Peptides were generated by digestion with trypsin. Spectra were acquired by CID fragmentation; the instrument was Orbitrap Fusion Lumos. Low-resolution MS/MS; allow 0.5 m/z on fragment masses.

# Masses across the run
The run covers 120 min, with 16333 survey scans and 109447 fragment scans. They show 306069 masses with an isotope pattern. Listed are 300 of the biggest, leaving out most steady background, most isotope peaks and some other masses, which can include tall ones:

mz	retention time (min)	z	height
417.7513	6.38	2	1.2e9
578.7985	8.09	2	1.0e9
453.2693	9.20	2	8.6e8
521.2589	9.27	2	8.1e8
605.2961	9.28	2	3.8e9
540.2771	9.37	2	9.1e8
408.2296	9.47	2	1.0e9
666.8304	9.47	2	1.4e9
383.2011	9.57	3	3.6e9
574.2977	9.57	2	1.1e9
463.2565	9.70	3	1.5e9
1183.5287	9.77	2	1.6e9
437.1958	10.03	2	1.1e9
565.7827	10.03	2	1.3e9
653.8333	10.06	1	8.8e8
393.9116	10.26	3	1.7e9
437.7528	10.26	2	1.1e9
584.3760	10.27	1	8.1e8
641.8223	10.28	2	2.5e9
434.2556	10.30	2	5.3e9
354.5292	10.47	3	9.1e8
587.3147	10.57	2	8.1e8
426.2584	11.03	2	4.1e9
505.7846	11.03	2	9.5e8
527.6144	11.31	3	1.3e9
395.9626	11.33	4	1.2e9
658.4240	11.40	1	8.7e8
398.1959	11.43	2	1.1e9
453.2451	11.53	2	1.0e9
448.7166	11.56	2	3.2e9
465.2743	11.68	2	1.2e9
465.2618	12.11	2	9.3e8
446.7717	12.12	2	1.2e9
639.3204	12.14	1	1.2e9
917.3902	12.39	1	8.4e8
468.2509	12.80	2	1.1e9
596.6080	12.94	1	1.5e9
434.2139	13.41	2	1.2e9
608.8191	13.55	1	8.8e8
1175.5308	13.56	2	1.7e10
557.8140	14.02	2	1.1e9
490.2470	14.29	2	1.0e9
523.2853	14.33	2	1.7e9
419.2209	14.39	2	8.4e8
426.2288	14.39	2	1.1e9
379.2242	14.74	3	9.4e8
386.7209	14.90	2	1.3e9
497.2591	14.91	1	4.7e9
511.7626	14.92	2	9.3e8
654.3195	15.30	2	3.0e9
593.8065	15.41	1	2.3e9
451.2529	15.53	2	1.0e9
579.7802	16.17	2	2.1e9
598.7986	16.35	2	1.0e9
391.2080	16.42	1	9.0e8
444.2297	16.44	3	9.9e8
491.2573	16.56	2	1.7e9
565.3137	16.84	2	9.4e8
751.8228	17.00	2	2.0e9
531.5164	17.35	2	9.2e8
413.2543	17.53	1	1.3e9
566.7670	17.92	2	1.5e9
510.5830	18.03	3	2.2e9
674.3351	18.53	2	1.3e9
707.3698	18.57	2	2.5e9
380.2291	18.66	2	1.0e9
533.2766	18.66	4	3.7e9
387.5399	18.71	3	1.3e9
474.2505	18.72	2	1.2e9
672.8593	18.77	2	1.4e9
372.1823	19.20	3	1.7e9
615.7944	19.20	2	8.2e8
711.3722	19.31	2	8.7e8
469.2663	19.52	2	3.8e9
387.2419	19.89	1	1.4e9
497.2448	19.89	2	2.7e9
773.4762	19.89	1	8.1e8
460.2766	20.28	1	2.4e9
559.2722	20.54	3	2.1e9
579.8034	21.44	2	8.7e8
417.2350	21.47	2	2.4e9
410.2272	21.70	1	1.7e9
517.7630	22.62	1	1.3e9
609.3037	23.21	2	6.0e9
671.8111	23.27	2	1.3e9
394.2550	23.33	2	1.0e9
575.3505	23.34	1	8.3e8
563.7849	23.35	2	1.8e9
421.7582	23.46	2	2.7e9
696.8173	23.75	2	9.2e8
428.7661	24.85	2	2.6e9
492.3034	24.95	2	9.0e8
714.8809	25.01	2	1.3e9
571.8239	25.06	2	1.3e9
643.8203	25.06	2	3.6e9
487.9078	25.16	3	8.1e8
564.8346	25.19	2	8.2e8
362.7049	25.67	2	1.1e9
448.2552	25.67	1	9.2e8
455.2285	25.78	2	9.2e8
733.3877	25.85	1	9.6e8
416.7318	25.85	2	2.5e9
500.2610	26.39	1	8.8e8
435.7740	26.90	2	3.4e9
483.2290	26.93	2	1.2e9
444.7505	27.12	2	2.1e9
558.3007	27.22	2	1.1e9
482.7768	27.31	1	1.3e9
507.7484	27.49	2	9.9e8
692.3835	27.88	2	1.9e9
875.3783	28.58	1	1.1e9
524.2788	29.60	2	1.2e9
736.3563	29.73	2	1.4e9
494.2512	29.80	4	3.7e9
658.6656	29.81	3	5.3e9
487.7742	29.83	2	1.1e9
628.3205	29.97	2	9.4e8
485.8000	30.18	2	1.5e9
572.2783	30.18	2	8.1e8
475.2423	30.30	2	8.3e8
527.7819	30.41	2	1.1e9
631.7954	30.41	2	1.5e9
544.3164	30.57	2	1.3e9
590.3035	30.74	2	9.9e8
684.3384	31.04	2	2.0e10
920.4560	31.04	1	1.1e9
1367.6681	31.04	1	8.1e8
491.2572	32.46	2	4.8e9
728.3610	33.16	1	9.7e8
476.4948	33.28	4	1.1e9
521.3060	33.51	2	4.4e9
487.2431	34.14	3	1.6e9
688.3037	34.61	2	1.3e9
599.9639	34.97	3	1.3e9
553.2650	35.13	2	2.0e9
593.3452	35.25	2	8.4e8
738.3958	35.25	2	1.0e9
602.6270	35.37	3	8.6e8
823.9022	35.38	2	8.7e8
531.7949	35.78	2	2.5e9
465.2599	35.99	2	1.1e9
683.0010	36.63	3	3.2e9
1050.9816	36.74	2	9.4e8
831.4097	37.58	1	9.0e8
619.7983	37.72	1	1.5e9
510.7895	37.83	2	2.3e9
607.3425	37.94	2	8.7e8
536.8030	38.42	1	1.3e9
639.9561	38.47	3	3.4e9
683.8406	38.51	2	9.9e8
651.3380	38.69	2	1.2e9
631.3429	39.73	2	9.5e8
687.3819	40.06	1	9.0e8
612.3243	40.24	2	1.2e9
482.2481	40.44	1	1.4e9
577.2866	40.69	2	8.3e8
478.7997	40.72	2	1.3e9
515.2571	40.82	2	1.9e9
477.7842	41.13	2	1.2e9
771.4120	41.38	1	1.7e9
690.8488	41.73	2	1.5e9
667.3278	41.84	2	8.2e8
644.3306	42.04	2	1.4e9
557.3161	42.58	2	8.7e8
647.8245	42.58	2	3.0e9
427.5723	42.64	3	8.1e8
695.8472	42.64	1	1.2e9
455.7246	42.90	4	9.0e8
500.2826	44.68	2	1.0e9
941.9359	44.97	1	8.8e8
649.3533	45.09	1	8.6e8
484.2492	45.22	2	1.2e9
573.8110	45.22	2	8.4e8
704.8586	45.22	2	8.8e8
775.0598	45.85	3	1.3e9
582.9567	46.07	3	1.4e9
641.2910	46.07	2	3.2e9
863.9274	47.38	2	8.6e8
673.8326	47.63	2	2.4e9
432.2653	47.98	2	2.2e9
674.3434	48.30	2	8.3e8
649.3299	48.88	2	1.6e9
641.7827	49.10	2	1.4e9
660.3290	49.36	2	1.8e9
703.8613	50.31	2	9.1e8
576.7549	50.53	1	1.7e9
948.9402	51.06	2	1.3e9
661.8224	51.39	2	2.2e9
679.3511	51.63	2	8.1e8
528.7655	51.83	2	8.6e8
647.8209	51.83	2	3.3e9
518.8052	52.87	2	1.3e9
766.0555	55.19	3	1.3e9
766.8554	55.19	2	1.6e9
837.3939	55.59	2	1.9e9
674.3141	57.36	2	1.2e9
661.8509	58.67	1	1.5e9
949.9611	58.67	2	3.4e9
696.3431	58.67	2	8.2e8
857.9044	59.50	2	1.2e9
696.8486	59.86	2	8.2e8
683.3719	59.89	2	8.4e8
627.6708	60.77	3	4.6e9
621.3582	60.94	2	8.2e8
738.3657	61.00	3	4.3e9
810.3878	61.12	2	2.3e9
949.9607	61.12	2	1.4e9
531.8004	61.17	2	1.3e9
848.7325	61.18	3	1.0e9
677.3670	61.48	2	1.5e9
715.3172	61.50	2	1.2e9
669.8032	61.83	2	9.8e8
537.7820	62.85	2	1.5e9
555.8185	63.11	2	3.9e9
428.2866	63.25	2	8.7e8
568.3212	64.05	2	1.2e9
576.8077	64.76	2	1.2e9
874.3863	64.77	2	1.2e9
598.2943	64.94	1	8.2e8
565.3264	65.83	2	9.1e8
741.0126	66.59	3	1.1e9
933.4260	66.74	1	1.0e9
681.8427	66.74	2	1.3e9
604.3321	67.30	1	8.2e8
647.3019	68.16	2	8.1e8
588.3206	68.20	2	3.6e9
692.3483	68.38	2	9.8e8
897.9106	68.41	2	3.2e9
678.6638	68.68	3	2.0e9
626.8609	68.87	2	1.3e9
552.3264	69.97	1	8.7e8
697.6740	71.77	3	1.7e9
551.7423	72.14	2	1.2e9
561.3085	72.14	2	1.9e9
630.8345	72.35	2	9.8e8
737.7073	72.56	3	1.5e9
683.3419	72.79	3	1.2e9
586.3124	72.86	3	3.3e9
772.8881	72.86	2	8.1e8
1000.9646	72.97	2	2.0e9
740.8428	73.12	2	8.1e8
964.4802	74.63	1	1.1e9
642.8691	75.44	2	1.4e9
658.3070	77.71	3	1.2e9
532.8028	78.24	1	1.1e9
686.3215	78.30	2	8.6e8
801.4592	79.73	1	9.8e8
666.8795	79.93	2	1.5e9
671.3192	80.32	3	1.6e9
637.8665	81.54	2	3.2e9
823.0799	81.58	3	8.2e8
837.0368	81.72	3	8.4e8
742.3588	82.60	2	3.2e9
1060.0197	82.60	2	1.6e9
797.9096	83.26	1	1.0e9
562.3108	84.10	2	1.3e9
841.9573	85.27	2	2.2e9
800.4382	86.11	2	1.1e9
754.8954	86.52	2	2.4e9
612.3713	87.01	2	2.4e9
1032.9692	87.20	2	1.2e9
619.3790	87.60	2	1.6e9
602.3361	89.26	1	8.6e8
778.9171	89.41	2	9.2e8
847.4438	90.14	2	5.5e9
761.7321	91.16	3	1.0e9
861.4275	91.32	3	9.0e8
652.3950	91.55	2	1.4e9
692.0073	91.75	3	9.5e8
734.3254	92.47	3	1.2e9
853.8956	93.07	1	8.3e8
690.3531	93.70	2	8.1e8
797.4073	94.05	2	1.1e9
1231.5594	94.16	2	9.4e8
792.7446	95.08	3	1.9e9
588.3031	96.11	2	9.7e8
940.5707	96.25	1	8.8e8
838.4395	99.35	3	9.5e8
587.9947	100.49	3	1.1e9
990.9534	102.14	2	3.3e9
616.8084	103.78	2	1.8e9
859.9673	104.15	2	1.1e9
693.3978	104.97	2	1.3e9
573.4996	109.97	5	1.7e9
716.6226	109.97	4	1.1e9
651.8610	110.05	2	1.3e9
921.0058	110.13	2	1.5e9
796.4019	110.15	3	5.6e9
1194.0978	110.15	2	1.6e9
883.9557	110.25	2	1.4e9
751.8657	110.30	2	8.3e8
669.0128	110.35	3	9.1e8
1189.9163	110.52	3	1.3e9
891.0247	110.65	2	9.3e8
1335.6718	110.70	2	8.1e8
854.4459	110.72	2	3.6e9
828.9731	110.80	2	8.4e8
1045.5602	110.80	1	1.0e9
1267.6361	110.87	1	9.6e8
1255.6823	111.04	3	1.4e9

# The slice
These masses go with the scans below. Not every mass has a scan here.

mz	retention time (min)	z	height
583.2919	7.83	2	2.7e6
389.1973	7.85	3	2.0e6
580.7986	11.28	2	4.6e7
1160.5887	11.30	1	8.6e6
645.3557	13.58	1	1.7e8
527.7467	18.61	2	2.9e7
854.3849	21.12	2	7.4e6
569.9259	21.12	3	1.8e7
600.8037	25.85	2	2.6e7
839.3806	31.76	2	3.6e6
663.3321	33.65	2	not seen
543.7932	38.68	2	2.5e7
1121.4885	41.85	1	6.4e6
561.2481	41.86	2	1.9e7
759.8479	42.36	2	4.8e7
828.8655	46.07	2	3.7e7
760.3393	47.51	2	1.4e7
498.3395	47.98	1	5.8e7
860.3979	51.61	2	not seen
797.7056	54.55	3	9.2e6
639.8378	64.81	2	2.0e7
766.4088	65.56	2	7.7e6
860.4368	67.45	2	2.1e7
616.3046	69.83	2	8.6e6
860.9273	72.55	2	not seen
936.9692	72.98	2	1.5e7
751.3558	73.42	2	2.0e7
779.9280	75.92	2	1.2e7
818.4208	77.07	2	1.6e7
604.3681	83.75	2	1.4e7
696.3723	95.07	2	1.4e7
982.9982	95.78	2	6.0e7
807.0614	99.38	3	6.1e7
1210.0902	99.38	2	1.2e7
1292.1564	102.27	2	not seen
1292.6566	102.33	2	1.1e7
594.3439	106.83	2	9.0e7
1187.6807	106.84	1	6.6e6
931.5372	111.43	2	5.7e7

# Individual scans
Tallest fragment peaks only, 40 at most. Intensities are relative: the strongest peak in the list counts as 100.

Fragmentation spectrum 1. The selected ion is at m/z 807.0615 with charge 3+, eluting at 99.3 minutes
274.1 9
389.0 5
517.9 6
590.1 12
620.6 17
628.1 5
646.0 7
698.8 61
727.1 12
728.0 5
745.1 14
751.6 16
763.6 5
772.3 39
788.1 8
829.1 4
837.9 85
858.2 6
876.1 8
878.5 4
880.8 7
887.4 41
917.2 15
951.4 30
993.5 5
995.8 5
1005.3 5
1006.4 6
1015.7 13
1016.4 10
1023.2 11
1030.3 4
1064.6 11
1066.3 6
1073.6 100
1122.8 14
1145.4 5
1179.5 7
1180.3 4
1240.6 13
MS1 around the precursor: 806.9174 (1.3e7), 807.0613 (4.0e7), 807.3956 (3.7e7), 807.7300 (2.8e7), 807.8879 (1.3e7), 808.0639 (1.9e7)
Suggested sequence: SWDEQVMFRPLLEENEQIR (confidence 99%)
What each peak is: [(274.1, "b2"), (389.0, "b3"), (517.9, "b4"), (590.1, "b9++"), (620.6, "y10++"), (628.1, "b5-H2O"), (646.0, "b5"), (698.8, "y11++"), (727.1, "b6-H2O"), (728.0, "b6-H2O 13C"), (745.1, "b6"), (751.6, "b12++"), (772.3, "y12++"), (788.1, "y6"), (837.9, "y13++"), (858.2, "b7-H2O"), (876.1, "b7"), (878.5, "y14-H2O++"), (880.8, "b14++"), (887.4, "y14++"), (917.2, "y7"), (951.4, "y15++"), (993.5, "b16-H2O++"), (1005.3, "b8-H2O"), (1006.4, "b8-NH3"), (1015.7, "y16++"), (1023.2, "b8"), (1030.3, "y8"), (1064.6, "y17-H2O++"), (1066.3, "b17++"), (1073.6, "y17++"), (1122.8, "b18++"), (1179.5, "b9"), (1180.3, "b9 13C"), (1240.6, "y10")]

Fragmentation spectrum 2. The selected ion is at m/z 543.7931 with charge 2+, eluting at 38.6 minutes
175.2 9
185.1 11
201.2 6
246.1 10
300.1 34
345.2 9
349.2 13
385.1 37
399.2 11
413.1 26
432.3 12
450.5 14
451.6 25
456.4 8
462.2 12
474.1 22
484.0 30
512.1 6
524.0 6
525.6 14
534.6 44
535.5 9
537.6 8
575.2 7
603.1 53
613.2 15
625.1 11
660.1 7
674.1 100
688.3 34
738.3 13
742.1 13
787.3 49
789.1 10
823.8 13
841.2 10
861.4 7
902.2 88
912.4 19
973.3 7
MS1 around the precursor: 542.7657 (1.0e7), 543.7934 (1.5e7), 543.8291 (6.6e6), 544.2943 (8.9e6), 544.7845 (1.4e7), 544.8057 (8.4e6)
Suggested sequence: LADIAEEVAR (confidence 99%)
What each peak is: [(185.1, "b2"), (246.1, "y2"), (300.1, "b3"), (345.2, "y3"), (385.1, "a4 or y7-H2O++"), (413.1, "b4"), (451.6, "y8++"), (474.1, "y4"), (484.0, "b5"), (534.6, "precursor-H2O++"), (603.1, "y5"), (613.2, "b6"), (674.1, "y6"), (742.1, "b7"), (787.3, "y7"), (841.2, "b8"), (902.2, "y8"), (912.4, "b9"), (973.3, "y9")]

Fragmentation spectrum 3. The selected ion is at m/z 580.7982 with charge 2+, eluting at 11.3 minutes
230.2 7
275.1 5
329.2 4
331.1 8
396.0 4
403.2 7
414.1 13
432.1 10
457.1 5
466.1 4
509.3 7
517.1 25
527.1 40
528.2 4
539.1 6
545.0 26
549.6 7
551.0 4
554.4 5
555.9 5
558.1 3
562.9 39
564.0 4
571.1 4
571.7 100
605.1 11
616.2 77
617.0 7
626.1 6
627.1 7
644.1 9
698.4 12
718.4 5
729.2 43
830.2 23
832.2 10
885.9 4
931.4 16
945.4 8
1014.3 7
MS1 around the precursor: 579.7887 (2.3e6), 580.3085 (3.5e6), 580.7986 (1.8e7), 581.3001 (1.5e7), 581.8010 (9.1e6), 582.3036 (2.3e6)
Suggested sequence: DNTTIVNGAGAK (confidence 99%)
What each peak is: [(230.2, "b2"), (275.1, "y3"), (331.1, "b3"), (403.2, "y5"), (414.1, "b4-H2O"), (432.1, "b4"), (466.1, "y10++"), (517.1, "y6 or a5"), (527.1, "b5-H2O"), (545.0, "b5"), (571.7, "precursor-H2O++"), (616.2, "y7"), (617.0, "y7 13C"), (626.1, "b6-H2O"), (627.1, "b6-NH3"), (644.1, "b6"), (729.2, "y8"), (830.2, "y9"), (931.4, "y10"), (1014.3, "b11")]

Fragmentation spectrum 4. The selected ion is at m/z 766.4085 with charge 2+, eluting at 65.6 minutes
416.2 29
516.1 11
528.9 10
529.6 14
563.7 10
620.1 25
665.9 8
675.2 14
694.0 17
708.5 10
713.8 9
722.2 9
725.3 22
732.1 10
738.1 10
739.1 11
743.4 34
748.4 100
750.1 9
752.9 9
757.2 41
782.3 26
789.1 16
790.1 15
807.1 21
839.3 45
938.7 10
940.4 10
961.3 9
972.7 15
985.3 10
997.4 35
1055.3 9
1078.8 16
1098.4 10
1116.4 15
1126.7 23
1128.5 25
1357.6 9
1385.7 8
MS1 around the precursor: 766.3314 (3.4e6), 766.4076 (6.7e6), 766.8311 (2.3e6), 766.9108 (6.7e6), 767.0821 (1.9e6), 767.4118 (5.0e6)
Suggested sequence: EYIEGTGGPVIQLR (confidence 99%)
What each peak is: [(416.2, "y3"), (563.7, "y11++"), (675.2, "b6-H2O"), (725.3, "y6"), (732.1, "b7-H2O"), (750.1, "b7"), (757.2, "precursor-H2O++"), (782.3, "y7"), (789.1, "b8-H2O"), (807.1, "b8"), (839.3, "y8"), (940.4, "y9"), (985.3, "b10-H2O"), (997.4, "y10"), (1098.4, "b11-H2O"), (1116.4, "b11"), (1357.6, "b13"), (1385.7, "y13-NH3")]

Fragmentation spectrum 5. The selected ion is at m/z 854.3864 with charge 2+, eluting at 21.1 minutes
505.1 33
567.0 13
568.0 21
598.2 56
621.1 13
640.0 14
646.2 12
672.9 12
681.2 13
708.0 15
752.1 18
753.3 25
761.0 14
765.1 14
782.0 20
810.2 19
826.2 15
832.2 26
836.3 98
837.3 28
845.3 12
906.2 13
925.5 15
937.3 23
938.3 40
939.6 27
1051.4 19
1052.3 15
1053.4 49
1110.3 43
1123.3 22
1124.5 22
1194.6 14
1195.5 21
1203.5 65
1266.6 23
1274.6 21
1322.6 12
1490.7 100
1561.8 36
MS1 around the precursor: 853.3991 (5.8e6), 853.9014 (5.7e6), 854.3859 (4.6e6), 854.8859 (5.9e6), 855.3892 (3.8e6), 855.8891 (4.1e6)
Suggested sequence: TRQPDYVC(+125.05)DATDAK (confidence 99%)
What each peak is: [(505.1, "y5"), (598.2, "b5"), (845.3, "precursor-H2O++"), (1110.3, "y9"), (1203.5, "b9"), (1274.6, "b10"), (1322.6, "y11"), (1490.7, "b12"), (1561.8, "b13")]

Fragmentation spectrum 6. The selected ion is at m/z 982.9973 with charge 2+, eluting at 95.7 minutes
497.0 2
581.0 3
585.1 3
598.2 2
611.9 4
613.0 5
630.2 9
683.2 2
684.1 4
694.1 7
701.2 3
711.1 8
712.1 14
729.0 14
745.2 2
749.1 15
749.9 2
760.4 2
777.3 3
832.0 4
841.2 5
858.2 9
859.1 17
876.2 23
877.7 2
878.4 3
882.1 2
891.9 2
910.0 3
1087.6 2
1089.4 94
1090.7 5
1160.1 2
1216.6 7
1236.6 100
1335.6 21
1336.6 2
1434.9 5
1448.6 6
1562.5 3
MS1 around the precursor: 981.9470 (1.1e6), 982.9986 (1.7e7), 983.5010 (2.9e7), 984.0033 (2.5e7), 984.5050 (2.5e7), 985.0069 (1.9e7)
Suggested sequence: VAMTNLVFPNEPYNSLR (confidence 99%)
What each peak is: [(613.0, "b6-NH3"), (630.2, "b6"), (701.2, "a7"), (711.1, "b7-H2O"), (712.1, "b7-NH3"), (729.0, "b7"), (749.1, "y6"), (858.2, "b8-H2O"), (859.1, "b8-NH3"), (876.2, "b8"), (878.4, "y7"), (1087.6, "b10"), (1089.4, "y9"), (1216.6, "b11"), (1236.6, "y10"), (1335.6, "y11"), (1336.6, "y11 13C")]

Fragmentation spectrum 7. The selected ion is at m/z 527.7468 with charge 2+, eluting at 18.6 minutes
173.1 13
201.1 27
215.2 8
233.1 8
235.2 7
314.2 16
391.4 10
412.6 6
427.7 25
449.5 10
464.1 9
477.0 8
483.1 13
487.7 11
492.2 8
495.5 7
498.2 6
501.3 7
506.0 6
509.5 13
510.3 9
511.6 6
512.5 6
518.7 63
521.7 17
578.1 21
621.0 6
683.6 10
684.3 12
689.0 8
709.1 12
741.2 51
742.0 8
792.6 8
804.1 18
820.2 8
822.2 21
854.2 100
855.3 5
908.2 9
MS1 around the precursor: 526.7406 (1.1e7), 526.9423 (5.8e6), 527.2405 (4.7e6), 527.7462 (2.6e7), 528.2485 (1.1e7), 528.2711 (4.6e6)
Suggested sequence: AELYNMADK (confidence 99%)
What each peak is: [(173.1, "a2"), (201.1, "b2"), (314.2, "b3"), (427.7, "y7++"), (464.1, "y4"), (477.0, "b4"), (492.2, "y8++"), (518.7, "precursor-H2O++"), (578.1, "y5"), (741.2, "y6"), (742.0, "y6 13C"), (854.2, "y7"), (855.3, "y7 13C"), (908.2, "b8")]

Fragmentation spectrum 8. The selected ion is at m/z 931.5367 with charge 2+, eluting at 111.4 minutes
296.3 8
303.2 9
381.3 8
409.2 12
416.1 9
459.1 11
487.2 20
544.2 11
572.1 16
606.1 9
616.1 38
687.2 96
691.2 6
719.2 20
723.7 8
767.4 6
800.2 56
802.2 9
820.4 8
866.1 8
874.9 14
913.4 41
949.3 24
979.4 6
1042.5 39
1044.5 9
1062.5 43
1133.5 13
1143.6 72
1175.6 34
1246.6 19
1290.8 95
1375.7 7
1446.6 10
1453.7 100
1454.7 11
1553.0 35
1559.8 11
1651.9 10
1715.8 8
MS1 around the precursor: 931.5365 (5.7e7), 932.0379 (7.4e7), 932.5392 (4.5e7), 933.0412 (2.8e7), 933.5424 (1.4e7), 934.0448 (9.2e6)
Suggested sequence: LPVVYFTELLAEALGVK (confidence 99%)
What each peak is: [(303.2, "y3"), (381.3, "a4"), (409.2, "b4"), (416.1, "y4"), (487.2, "y5"), (544.2, "a5"), (572.1, "b5"), (616.1, "y6"), (687.2, "y7"), (691.2, "a6"), (719.2, "b6"), (800.2, "y8"), (802.2, "b7-H2O"), (820.4, "b7"), (866.1, "y16-H2O++"), (874.9, "y16++"), (913.4, "y9"), (949.3, "b8"), (1042.5, "y10"), (1044.5, "b9-H2O"), (1062.5, "b9"), (1143.6, "y11"), (1175.6, "b10"), (1246.6, "b11"), (1290.8, "y12"), (1375.7, "b12"), (1446.6, "b13"), (1453.7, "y13"), (1454.7, "y13 13C"), (1553.0, "y14"), (1559.8, "b14"), (1651.9, "y15"), (1715.8, "b16")]

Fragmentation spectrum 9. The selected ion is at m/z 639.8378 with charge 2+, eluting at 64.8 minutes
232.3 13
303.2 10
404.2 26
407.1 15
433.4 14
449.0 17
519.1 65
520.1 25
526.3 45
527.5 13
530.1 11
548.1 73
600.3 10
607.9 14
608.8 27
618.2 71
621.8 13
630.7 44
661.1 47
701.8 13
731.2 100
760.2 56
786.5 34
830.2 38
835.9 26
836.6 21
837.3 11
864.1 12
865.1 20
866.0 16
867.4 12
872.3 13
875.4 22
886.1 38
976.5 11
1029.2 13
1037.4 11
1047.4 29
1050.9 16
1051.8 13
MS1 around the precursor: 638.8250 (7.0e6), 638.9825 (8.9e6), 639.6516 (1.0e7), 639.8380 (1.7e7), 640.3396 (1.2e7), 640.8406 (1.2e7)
Suggested sequence: GYDLVIVDTAGR (confidence 99%)
What each peak is: [(303.2, "y3"), (404.2, "y4"), (449.0, "b4"), (519.1, "y5"), (530.1, "b5-H2O"), (548.1, "b5"), (618.2, "y6"), (630.7, "precursor-H2O++"), (661.1, "b6"), (731.2, "y7"), (760.2, "b7"), (830.2, "y8"), (875.4, "b8"), (976.5, "b9"), (1047.4, "b10")]

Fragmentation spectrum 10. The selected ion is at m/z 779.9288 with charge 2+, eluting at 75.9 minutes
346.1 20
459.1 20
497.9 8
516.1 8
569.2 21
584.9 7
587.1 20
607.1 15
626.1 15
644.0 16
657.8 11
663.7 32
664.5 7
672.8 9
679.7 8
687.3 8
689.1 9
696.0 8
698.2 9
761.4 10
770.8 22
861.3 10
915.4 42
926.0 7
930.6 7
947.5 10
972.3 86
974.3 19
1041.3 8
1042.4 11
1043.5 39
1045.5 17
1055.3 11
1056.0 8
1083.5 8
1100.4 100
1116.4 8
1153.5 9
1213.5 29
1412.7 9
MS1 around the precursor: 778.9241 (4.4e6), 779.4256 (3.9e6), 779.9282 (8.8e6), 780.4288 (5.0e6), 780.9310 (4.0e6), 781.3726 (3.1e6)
Suggested sequence: TMLIGAGPEIAVASTK (confidence 99%)
What each peak is: [(346.1, "b3"), (459.1, "b4"), (516.1, "b5"), (569.2, "b6-H2O"), (587.1, "b6"), (607.1, "y13++"), (626.1, "b7-H2O"), (644.0, "b7"), (663.7, "y14++"), (689.1, "y7"), (770.8, "precursor-H2O++"), (915.4, "y9"), (972.3, "y10"), (1043.5, "y11"), (1083.5, "y12-NH3"), (1100.4, "y12"), (1153.5, "b12"), (1213.5, "y13"), (1412.7, "b15")]

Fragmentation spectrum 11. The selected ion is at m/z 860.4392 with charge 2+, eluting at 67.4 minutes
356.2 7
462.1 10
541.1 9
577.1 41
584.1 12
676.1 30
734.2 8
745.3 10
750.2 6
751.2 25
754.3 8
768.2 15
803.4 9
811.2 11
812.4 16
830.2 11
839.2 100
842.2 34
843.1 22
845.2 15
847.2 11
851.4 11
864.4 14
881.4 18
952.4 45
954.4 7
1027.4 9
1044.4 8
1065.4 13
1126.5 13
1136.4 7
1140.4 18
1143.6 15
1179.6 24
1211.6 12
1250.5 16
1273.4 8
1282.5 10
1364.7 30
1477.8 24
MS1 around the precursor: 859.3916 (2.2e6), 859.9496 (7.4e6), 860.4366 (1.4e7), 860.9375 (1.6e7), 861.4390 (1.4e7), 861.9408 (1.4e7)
Suggested sequence: NQLNANLIYVDATDR (confidence 99%)
What each peak is: [(356.2, "b3"), (462.1, "y4"), (541.1, "b5"), (577.1, "y5"), (676.1, "y6"), (750.2, "b7-H2O"), (751.2, "b7-NH3"), (768.2, "b7"), (803.4, "y14++"), (839.2, "y7"), (851.4, "precursor-H2O++"), (864.4, "b8-NH3"), (881.4, "b8"), (952.4, "y8"), (1027.4, "b9-NH3"), (1044.4, "b9"), (1065.4, "y9"), (1126.5, "b10-NH3"), (1143.6, "b10"), (1179.6, "y10"), (1250.5, "y11"), (1364.7, "y12"), (1477.8, "y13")]

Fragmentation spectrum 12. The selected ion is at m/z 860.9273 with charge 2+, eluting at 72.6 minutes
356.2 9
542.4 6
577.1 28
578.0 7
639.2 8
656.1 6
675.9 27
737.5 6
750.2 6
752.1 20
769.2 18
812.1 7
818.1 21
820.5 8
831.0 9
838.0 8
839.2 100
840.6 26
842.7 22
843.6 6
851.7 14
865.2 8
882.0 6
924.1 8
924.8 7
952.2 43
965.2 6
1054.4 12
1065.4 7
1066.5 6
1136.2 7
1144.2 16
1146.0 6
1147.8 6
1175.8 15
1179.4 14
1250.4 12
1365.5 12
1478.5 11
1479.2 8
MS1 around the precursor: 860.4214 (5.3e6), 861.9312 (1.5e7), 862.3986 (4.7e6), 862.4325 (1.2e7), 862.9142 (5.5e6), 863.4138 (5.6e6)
Compared with scan 11, the neutral mass is about 0.98 Da heavier. The peaks in common include scan 11's b3, y5, y6, y7, y8, y9, y10 and y11.
Suggested sequence: NQLN(+0.98)ANLIYVDATDR (confidence 95%)
What each peak is: [(356.2, "b3"), (577.1, "y5"), (578.0, "y5 13C"), (639.2, "b6-NH3"), (656.1, "b6"), (675.9, "y6"), (752.1, "b7-NH3"), (769.2, "b7"), (839.2, "y7"), (851.7, "precursor-H2O++"), (865.2, "b8-NH3"), (952.2, "y8"), (1065.4, "y9"), (1066.5, "y9 13C"), (1144.2, "b10"), (1179.4, "y10"), (1250.4, "y11"), (1365.5, "y12"), (1478.5, "y13")]

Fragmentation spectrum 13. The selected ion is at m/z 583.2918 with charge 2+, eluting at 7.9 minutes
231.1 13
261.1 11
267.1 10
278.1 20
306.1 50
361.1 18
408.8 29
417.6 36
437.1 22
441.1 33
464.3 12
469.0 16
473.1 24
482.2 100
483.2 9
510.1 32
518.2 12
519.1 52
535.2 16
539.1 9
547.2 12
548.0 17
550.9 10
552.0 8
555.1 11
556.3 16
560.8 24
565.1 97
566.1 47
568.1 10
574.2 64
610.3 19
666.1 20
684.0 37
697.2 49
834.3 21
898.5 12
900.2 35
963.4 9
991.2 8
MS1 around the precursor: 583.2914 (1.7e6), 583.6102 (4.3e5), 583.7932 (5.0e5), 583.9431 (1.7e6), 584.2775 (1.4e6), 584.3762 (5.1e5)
Suggested sequence: AMEHSQPPIR (confidence 99%)
What each peak is: [(306.1, "y5++"), (417.6, "y7++"), (441.1, "a4"), (464.3, "y4-H2O"), (469.0, "b4"), (482.2, "y4"), (483.2, "y4 13C"), (574.2, "precursor-H2O++"), (610.3, "y5"), (666.1, "b6-H2O"), (684.0, "b6"), (697.2, "y6"), (834.3, "y7"), (963.4, "y8"), (991.2, "b9")]

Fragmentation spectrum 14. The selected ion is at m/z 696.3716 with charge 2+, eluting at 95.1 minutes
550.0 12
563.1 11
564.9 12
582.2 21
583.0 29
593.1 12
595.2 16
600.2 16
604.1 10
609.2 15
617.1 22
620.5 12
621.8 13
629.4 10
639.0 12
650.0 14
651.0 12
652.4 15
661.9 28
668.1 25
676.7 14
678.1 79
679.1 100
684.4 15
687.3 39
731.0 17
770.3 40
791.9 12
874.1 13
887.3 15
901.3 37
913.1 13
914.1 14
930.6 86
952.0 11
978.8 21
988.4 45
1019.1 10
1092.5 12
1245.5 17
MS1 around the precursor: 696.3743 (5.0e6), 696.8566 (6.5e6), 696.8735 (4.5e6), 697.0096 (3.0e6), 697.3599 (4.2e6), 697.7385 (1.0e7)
Suggested sequence: SANMSMGINLLLK (confidence 99%)
What each peak is: [(582.2, "y5-H2O"), (600.2, "y5"), (604.1, "b6-H2O"), (617.1, "y11++"), (679.1, "b7"), (687.3, "precursor-H2O++"), (770.3, "y7"), (901.3, "y8"), (988.4, "y9"), (1245.5, "b12")]

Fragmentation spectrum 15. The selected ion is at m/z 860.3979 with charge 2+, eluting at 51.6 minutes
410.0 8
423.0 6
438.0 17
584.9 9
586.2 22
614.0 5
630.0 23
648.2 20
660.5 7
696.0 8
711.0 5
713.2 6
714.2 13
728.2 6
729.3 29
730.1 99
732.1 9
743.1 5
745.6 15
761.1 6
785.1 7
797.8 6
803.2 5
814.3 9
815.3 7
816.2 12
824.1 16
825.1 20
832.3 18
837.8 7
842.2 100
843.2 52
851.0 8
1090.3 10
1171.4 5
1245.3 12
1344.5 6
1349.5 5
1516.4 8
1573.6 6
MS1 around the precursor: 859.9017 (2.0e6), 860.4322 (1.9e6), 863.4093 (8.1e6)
Suggested sequence: YLVVNADEGEPGTC(+125.05)K (confidence 90%)
What each peak is: [(630.0, "y5"), (713.2, "y13-H2O++"), (816.2, "y7"), (851.0, "precursor-H2O++"), (1090.3, "b10"), (1245.3, "y11"), (1344.5, "y12"), (1573.6, "b14")]

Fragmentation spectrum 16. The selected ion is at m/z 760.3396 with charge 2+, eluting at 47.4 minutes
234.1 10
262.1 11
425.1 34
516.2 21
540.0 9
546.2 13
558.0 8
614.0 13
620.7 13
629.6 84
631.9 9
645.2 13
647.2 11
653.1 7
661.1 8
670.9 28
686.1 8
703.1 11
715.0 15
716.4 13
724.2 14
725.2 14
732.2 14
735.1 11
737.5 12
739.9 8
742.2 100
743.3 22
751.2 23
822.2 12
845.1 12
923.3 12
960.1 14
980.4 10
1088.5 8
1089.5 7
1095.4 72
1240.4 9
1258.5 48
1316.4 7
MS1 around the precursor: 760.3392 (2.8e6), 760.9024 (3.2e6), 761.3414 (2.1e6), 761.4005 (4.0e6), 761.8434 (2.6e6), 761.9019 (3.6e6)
Suggested sequence: NFYN(+0.98)GTSGTELMGK (confidence 99%)
What each peak is: [(234.1, "a2"), (262.1, "b2"), (425.1, "b3"), (540.0, "b4"), (629.6, "y12++"), (661.1, "y6-NH3"), (703.1, "y13++"), (735.1, "y7"), (751.2, "precursor-H2O++"), (822.2, "y8"), (923.3, "y9"), (980.4, "y10"), (1095.4, "y11"), (1240.4, "y12-H2O"), (1258.5, "y12"), (1316.4, "b12")]

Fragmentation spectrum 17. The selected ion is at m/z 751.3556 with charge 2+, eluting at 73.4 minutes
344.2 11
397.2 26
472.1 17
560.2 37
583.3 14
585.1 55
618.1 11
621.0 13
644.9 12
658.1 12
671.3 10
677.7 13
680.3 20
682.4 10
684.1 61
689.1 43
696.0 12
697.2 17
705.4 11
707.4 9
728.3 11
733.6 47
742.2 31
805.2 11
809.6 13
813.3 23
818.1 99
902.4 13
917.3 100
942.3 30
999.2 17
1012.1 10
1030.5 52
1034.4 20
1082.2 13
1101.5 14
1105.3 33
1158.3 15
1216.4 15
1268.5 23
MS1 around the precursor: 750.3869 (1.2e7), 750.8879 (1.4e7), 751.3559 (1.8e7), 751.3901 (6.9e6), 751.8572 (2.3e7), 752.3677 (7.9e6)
Suggested sequence: ADVDALVEEYYSK (confidence 99%)
What each peak is: [(397.2, "y3"), (472.1, "b5"), (560.2, "y4"), (585.1, "b6"), (658.1, "y11++"), (671.3, "y5-H2O"), (684.1, "b7"), (689.1, "y5"), (742.2, "precursor-H2O++"), (813.3, "b8"), (818.1, "y6"), (917.3, "y7"), (942.3, "b9"), (1030.5, "y8"), (1101.5, "y9"), (1105.3, "b10"), (1216.4, "y10"), (1268.5, "b11")]

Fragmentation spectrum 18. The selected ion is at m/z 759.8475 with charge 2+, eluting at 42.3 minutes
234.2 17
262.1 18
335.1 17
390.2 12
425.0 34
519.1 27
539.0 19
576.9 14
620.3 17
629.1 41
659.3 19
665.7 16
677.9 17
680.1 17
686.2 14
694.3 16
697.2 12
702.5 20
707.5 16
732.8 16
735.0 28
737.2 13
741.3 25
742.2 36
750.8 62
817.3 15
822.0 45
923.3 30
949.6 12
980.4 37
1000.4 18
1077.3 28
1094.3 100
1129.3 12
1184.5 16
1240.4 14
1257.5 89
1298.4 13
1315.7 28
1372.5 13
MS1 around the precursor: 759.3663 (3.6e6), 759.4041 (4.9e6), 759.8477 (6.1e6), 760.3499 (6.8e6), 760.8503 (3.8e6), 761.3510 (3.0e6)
Relative to scan 16, this peptide measures about 0.98 Da lighter. The peaks in common include scan 16's b2, b3, y7, y8, y9, y10 and y12++.
Suggested sequence: NFYNGTSGTELMGK (confidence 99%)
What each peak is: [(262.1, "b2"), (335.1, "y3"), (425.0, "b3"), (539.0, "b4"), (620.3, "y12-H2O++"), (629.1, "y12++"), (680.1, "b6-NH3"), (697.2, "b6"), (735.0, "y7"), (750.8, "precursor-H2O++"), (822.0, "y8"), (923.3, "y9"), (980.4, "y10"), (1077.3, "y11-NH3"), (1094.3, "y11"), (1184.5, "b11"), (1240.4, "y12-NH3"), (1257.5, "y12"), (1298.4, "b12-NH3"), (1372.5, "b13")]

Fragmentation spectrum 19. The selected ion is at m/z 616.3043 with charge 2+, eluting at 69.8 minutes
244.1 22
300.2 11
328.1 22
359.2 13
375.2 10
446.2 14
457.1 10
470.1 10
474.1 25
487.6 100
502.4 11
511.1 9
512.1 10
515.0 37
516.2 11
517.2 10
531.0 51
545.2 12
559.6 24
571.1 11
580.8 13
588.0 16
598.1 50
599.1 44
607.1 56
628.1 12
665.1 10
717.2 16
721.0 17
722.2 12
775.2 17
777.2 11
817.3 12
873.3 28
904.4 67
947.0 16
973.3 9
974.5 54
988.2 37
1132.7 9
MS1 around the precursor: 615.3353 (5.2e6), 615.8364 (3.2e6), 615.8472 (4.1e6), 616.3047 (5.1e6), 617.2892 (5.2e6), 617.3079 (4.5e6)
Suggested sequence: VC(+125.05)EFLGVDPK (confidence 99%)
What each peak is: [(244.1, "y2"), (300.2, "a2"), (328.1, "b2"), (359.2, "y3"), (457.1, "b3"), (515.0, "y5"), (516.2, "y5 13C"), (607.1, "precursor-H2O++"), (628.1, "y6"), (717.2, "b5"), (775.2, "y7"), (873.3, "b7"), (904.4, "y8"), (988.2, "b8")]

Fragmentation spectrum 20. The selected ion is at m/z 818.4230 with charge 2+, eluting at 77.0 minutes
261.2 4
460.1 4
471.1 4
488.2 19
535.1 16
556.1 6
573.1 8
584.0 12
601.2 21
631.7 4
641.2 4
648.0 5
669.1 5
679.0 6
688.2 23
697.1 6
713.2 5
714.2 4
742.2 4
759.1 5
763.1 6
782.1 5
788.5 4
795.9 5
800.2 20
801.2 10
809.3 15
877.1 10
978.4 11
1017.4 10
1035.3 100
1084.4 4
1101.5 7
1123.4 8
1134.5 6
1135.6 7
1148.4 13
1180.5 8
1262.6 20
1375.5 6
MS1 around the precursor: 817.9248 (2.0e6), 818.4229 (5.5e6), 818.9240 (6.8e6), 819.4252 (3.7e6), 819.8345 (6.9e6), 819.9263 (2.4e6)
Suggested sequence: IFINIGTNDISDASR (confidence 99%)
What each peak is: [(261.2, "b2"), (460.1, "a4"), (471.1, "b4-NH3"), (488.2, "b4"), (535.1, "y5"), (573.1, "a5"), (601.2, "b5"), (631.7, "y12++"), (641.2, "b6-NH3"), (688.2, "y13++"), (742.2, "b7-NH3"), (763.1, "y7"), (809.3, "precursor-H2O++"), (877.1, "y8"), (978.4, "y9"), (1035.3, "y10"), (1084.4, "b10-NH3"), (1101.5, "b10"), (1148.4, "y11"), (1262.6, "y12"), (1375.5, "y13")]

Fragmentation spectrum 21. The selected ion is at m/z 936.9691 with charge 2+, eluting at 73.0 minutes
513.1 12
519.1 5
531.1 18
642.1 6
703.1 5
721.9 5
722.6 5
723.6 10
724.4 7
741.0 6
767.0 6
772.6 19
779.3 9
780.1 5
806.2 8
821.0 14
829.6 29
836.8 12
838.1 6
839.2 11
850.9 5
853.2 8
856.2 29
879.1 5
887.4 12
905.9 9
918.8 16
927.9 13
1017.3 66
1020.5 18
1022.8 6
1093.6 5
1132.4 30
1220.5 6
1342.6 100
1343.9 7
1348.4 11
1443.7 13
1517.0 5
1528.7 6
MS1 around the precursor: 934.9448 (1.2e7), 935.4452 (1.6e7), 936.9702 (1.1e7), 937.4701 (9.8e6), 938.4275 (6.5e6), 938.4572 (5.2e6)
Suggested sequence: TITNTPIDPNPEELYR (confidence 90%)
What each peak is: [(513.1, "b5-H2O"), (531.1, "b5"), (779.3, "y13++"), (806.2, "y6"), (829.6, "y14++"), (838.1, "b8-H2O"), (839.2, "b8-NH3"), (856.2, "b8"), (927.9, "precursor-H2O++"), (1017.3, "y8"), (1132.4, "y9"), (1342.6, "y11"), (1443.7, "y12")]

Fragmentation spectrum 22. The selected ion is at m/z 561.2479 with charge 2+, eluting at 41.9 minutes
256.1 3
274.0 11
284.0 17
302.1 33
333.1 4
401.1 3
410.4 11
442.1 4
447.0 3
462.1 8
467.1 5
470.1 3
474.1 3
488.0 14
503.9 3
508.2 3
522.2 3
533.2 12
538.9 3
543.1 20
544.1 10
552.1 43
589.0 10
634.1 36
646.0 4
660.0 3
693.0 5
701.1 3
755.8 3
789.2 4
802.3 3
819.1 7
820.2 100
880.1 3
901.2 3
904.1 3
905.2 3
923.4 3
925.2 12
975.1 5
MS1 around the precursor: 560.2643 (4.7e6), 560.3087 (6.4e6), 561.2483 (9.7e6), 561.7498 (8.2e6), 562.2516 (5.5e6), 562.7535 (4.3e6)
Suggested sequence: DWWTAEDAK (confidence 99%)
What each peak is: [(274.0, "a2"), (284.0, "b2-H2O"), (302.1, "b2"), (333.1, "y3"), (410.4, "y7++"), (462.1, "y4"), (470.1, "b3-H2O"), (488.0, "b3"), (533.2, "y5"), (552.1, "precursor-H2O++"), (589.0, "b4"), (634.1, "y6"), (660.0, "b5"), (789.2, "b6"), (802.3, "y7-H2O"), (820.2, "y7"), (904.1, "b7"), (975.1, "b8")]

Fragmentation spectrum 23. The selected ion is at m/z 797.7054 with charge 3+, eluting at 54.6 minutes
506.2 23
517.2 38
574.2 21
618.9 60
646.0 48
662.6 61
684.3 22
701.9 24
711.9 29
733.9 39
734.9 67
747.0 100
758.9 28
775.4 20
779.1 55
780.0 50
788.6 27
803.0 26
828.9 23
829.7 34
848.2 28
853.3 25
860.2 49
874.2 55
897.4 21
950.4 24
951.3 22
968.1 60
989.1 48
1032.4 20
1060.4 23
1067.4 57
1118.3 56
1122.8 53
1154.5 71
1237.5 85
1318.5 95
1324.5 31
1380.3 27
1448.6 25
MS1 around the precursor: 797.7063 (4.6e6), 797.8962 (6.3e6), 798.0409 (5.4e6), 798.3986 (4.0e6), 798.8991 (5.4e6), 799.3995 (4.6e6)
Suggested sequence: RFWEDYAVSPEHATQTYYK (confidence 99%)
What each peak is: [(506.2, "y8++"), (574.2, "y4"), (618.9, "y10++ or b4"), (662.6, "y11++"), (684.3, "y5-H2O"), (701.9, "y5"), (711.9, "y12++"), (803.0, "y6"), (829.7, "y14++"), (874.2, "y7"), (897.4, "b6"), (950.4, "b7-H2O"), (968.1, "b7"), (1032.4, "b17-H2O++"), (1067.4, "b8"), (1118.3, "y18++"), (1122.8, "b18++"), (1154.5, "b9"), (1237.5, "y10"), (1324.5, "y11"), (1380.3, "b11")]

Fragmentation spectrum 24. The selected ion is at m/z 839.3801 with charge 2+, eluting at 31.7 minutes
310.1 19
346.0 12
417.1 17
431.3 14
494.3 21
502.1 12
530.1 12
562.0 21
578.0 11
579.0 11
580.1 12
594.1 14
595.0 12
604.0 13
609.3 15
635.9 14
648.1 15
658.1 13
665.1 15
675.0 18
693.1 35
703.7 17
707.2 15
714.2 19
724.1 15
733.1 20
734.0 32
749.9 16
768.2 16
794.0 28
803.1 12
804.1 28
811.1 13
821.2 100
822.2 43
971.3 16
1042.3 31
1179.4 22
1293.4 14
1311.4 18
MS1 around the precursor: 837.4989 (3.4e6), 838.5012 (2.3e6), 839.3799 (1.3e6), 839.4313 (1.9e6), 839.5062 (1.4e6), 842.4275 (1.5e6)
Suggested sequence: AAELNHAQESMEGYK (confidence 99%)
What each peak is: [(310.1, "y2"), (703.7, "y12++"), (707.2, "b7"), (714.2, "y6"), (768.2, "y13++"), (971.3, "y8"), (1042.3, "y9"), (1179.4, "y10"), (1293.4, "y11"), (1311.4, "b12")]

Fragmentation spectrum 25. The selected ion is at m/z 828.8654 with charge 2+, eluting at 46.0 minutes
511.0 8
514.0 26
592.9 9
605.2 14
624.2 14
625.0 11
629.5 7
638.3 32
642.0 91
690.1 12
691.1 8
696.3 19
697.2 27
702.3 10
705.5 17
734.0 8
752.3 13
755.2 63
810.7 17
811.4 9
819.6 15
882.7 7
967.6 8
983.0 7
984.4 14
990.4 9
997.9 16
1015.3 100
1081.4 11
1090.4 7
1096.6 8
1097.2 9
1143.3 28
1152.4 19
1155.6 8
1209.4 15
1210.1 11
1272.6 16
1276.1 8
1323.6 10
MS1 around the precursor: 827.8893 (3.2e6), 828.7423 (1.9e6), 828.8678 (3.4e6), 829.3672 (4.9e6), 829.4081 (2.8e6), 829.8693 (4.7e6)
Suggested sequence: VGDIEQPNNNAGNWE (confidence 99%)
What each peak is: [(514.0, "b5"), (624.2, "b6-H2O"), (642.0, "b6"), (690.1, "y6"), (819.6, "precursor-H2O++"), (1015.3, "y9"), (1081.4, "b10"), (1143.3, "y10"), (1152.4, "b11"), (1209.4, "b12"), (1323.6, "b13")]

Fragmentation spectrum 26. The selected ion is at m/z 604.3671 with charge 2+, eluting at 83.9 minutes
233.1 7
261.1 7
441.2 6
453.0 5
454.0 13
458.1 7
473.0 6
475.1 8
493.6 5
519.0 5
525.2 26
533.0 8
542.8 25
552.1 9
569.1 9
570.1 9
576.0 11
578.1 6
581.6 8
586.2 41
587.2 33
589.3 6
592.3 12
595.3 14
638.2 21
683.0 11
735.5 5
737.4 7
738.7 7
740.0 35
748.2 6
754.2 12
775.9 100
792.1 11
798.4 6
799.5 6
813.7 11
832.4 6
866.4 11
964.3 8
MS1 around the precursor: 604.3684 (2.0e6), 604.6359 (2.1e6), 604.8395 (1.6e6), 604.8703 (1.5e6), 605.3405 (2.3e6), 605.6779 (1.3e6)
Suggested sequence: ELVEVLAPLPK (confidence 99%)
What each peak is: [(453.0, "b4-H2O"), (454.0, "y4"), (525.2, "y5"), (552.1, "b5-H2O"), (570.1, "b5"), (595.3, "precursor-H2O++"), (638.2, "y6"), (737.4, "y7"), (754.2, "b7"), (866.4, "y8"), (964.3, "b9")]

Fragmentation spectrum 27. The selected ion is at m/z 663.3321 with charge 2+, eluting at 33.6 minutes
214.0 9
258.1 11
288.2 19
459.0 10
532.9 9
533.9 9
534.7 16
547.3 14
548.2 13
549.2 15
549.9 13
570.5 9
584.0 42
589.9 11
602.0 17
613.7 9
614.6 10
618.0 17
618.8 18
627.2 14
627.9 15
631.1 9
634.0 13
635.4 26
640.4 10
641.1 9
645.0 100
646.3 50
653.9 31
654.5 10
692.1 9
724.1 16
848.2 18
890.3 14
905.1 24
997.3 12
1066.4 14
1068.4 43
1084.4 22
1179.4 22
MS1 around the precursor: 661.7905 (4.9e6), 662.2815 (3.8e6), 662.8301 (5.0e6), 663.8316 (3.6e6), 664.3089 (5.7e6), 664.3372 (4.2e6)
Suggested sequence: SAVYGDVSSAELK (confidence 99%)
What each peak is: [(258.1, "b3"), (534.7, "y10++"), (547.3, "y5"), (584.0, "y11++"), (653.9, "precursor-H2O++"), (692.1, "b7"), (848.2, "y8 or b9-H2O"), (905.1, "y9"), (1066.4, "b11"), (1068.4, "y10"), (1179.4, "b12")]

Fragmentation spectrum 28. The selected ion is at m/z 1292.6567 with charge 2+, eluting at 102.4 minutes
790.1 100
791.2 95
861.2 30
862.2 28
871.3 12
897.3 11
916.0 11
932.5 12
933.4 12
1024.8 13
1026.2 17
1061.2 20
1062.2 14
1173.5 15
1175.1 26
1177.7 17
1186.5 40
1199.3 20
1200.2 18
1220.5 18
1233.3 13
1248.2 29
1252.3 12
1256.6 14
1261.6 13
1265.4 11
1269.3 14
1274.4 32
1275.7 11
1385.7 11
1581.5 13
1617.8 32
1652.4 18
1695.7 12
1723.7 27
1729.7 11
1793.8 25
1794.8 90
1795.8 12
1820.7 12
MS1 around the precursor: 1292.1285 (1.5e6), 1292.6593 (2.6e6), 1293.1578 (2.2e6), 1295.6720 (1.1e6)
Suggested sequence: LVPTDVSAALAEQNIEAAPGQFGER at M+1 (confidence 85%); LVPTDVSAALAEQN(+0.98)IEAAPGQFGER (confidence 5%)
Deamidation and a 13C precursor both add about 1 Da.
What each peak is under the best match: [(790.1, "y7"), (861.2, "y8"), (932.5, "y9"), (1061.2, "y10"), (1062.2, "y10 13C"), (1186.5, "y23++"), (1729.7, "y16"), (1793.8, "b18")]

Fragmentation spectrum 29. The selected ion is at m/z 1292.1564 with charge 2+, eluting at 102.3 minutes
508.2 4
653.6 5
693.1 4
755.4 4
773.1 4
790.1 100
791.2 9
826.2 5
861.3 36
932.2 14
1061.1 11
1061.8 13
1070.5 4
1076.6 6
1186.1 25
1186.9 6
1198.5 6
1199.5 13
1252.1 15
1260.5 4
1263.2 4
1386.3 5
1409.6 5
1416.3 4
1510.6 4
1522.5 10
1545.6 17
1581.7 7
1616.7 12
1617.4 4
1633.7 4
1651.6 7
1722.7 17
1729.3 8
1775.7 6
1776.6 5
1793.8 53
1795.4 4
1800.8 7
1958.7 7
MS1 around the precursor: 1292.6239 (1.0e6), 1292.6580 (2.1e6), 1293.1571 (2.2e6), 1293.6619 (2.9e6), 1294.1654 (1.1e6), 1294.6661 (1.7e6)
Suggested sequence: LVPTDVSAALAEQNIEAAPGQFGER (confidence 99%)
What each peak is: [(693.1, "y6"), (755.4, "a8"), (790.1, "y7"), (791.2, "y7 13C"), (861.3, "y8"), (932.2, "y9"), (1061.1, "y10"), (1186.1, "y23++"), (1409.6, "b14"), (1522.5, "b15"), (1545.6, "y14"), (1616.7, "y15"), (1633.7, "b16-H2O"), (1651.6, "b16"), (1722.7, "b17"), (1775.7, "b18-H2O"), (1776.6, "b18-H2O 13C"), (1793.8, "b18"), (1800.8, "y17"), (1958.7, "y19")]

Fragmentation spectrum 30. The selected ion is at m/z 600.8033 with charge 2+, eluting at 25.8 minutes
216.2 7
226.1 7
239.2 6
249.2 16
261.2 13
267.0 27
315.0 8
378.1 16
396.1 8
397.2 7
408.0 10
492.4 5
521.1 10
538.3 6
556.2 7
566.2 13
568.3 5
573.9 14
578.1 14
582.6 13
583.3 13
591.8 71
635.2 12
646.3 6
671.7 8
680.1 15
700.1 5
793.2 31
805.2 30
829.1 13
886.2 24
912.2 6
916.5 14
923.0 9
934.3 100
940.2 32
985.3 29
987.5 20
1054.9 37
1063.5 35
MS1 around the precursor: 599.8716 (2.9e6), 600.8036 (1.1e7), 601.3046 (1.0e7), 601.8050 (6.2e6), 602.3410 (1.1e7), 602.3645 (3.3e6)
Suggested sequence: HEEGINLFNK (confidence 99%)
What each peak is: [(239.2, "a2"), (261.2, "y2"), (267.0, "b2"), (378.1, "b3-H2O"), (396.1, "b3"), (408.0, "y3"), (521.1, "y4"), (566.2, "b5"), (591.8, "precursor-H2O++"), (635.2, "y5"), (680.1, "b6"), (793.2, "b7"), (805.2, "y7"), (912.2, "a8"), (916.5, "y8-H2O"), (934.3, "y8"), (940.2, "b8"), (1063.5, "y9")]

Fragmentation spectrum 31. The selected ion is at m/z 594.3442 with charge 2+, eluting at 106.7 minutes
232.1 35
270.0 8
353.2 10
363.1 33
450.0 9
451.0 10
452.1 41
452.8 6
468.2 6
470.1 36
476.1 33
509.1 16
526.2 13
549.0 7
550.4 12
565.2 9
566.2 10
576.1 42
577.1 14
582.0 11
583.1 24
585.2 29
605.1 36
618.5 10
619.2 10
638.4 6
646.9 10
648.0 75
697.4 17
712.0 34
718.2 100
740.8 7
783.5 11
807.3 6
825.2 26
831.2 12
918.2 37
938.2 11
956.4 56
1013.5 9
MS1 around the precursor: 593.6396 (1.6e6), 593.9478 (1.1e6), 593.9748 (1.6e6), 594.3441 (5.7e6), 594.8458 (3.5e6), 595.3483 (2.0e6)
Suggested sequence: GLVSIIEIMGR (confidence 99%)
What each peak is: [(232.1, "y2"), (270.0, "b3"), (363.1, "y3"), (452.1, "b5-H2O"), (470.1, "b5"), (476.1, "y4"), (509.1, "y9++"), (565.2, "b6-H2O"), (566.2, "y10++ or b6-NH3"), (583.1, "b6"), (585.2, "precursor-H2O++"), (605.1, "y5"), (712.0, "b7"), (718.2, "y6"), (807.3, "b8-H2O"), (825.2, "b8"), (831.2, "y7"), (918.2, "y8"), (956.4, "b9"), (1013.5, "b10")]

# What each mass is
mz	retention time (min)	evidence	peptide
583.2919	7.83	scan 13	AMEHSQPPIR
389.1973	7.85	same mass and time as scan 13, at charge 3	AMEHSQPPIR
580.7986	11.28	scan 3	DNTTIVNGAGAK
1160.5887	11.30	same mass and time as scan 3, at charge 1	DNTTIVNGAGAK
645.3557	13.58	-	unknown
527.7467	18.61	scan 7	AELYNMADK
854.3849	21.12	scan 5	TRQPDYVC(+125.05)DATDAK
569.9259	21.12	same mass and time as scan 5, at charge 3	TRQPDYVC(+125.05)DATDAK
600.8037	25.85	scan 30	HEEGINLFNK
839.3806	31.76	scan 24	AAELNHAQESMEGYK
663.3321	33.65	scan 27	SAVYGDVSSAELK
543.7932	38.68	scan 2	LADIAEEVAR
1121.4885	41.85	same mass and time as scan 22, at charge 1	DWWTAEDAK
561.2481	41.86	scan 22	DWWTAEDAK
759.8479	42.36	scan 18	NFYNGTSGTELMGK
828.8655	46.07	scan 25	VGDIEQPNNNAGNWE
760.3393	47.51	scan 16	NFYN(+0.98)GTSGTELMGK
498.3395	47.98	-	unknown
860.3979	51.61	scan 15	YLVVNADEGEPGTC(+125.05)K
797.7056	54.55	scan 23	RFWEDYAVSPEHATQTYYK
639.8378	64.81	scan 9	GYDLVIVDTAGR
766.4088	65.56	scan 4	EYIEGTGGPVIQLR
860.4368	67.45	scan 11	NQLNANLIYVDATDR
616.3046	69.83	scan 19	VC(+125.05)EFLGVDPK
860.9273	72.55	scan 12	NQLN(+0.98)ANLIYVDATDR
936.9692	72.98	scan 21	TITNTPIDPNPEELYR
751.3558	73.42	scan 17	ADVDALVEEYYSK
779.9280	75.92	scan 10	TMLIGAGPEIAVASTK
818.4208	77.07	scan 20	IFINIGTNDISDASR
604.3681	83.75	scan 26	ELVEVLAPLPK
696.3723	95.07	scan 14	SANMSMGINLLLK
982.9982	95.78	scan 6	VAMTNLVFPNEPYNSLR
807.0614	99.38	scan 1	SWDEQVMFRPLLEENEQIR
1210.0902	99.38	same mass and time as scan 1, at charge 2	SWDEQVMFRPLLEENEQIR
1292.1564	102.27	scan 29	LVPTDVSAALAEQNIEAAPGQFGER
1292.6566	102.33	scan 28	LVPTDVSAALAEQNIEAAPGQFGER at M+1
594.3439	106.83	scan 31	GLVSIIEIMGR
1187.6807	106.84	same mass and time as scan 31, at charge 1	GLVSIIEIMGR
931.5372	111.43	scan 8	LPVVYFTELLAEALGVK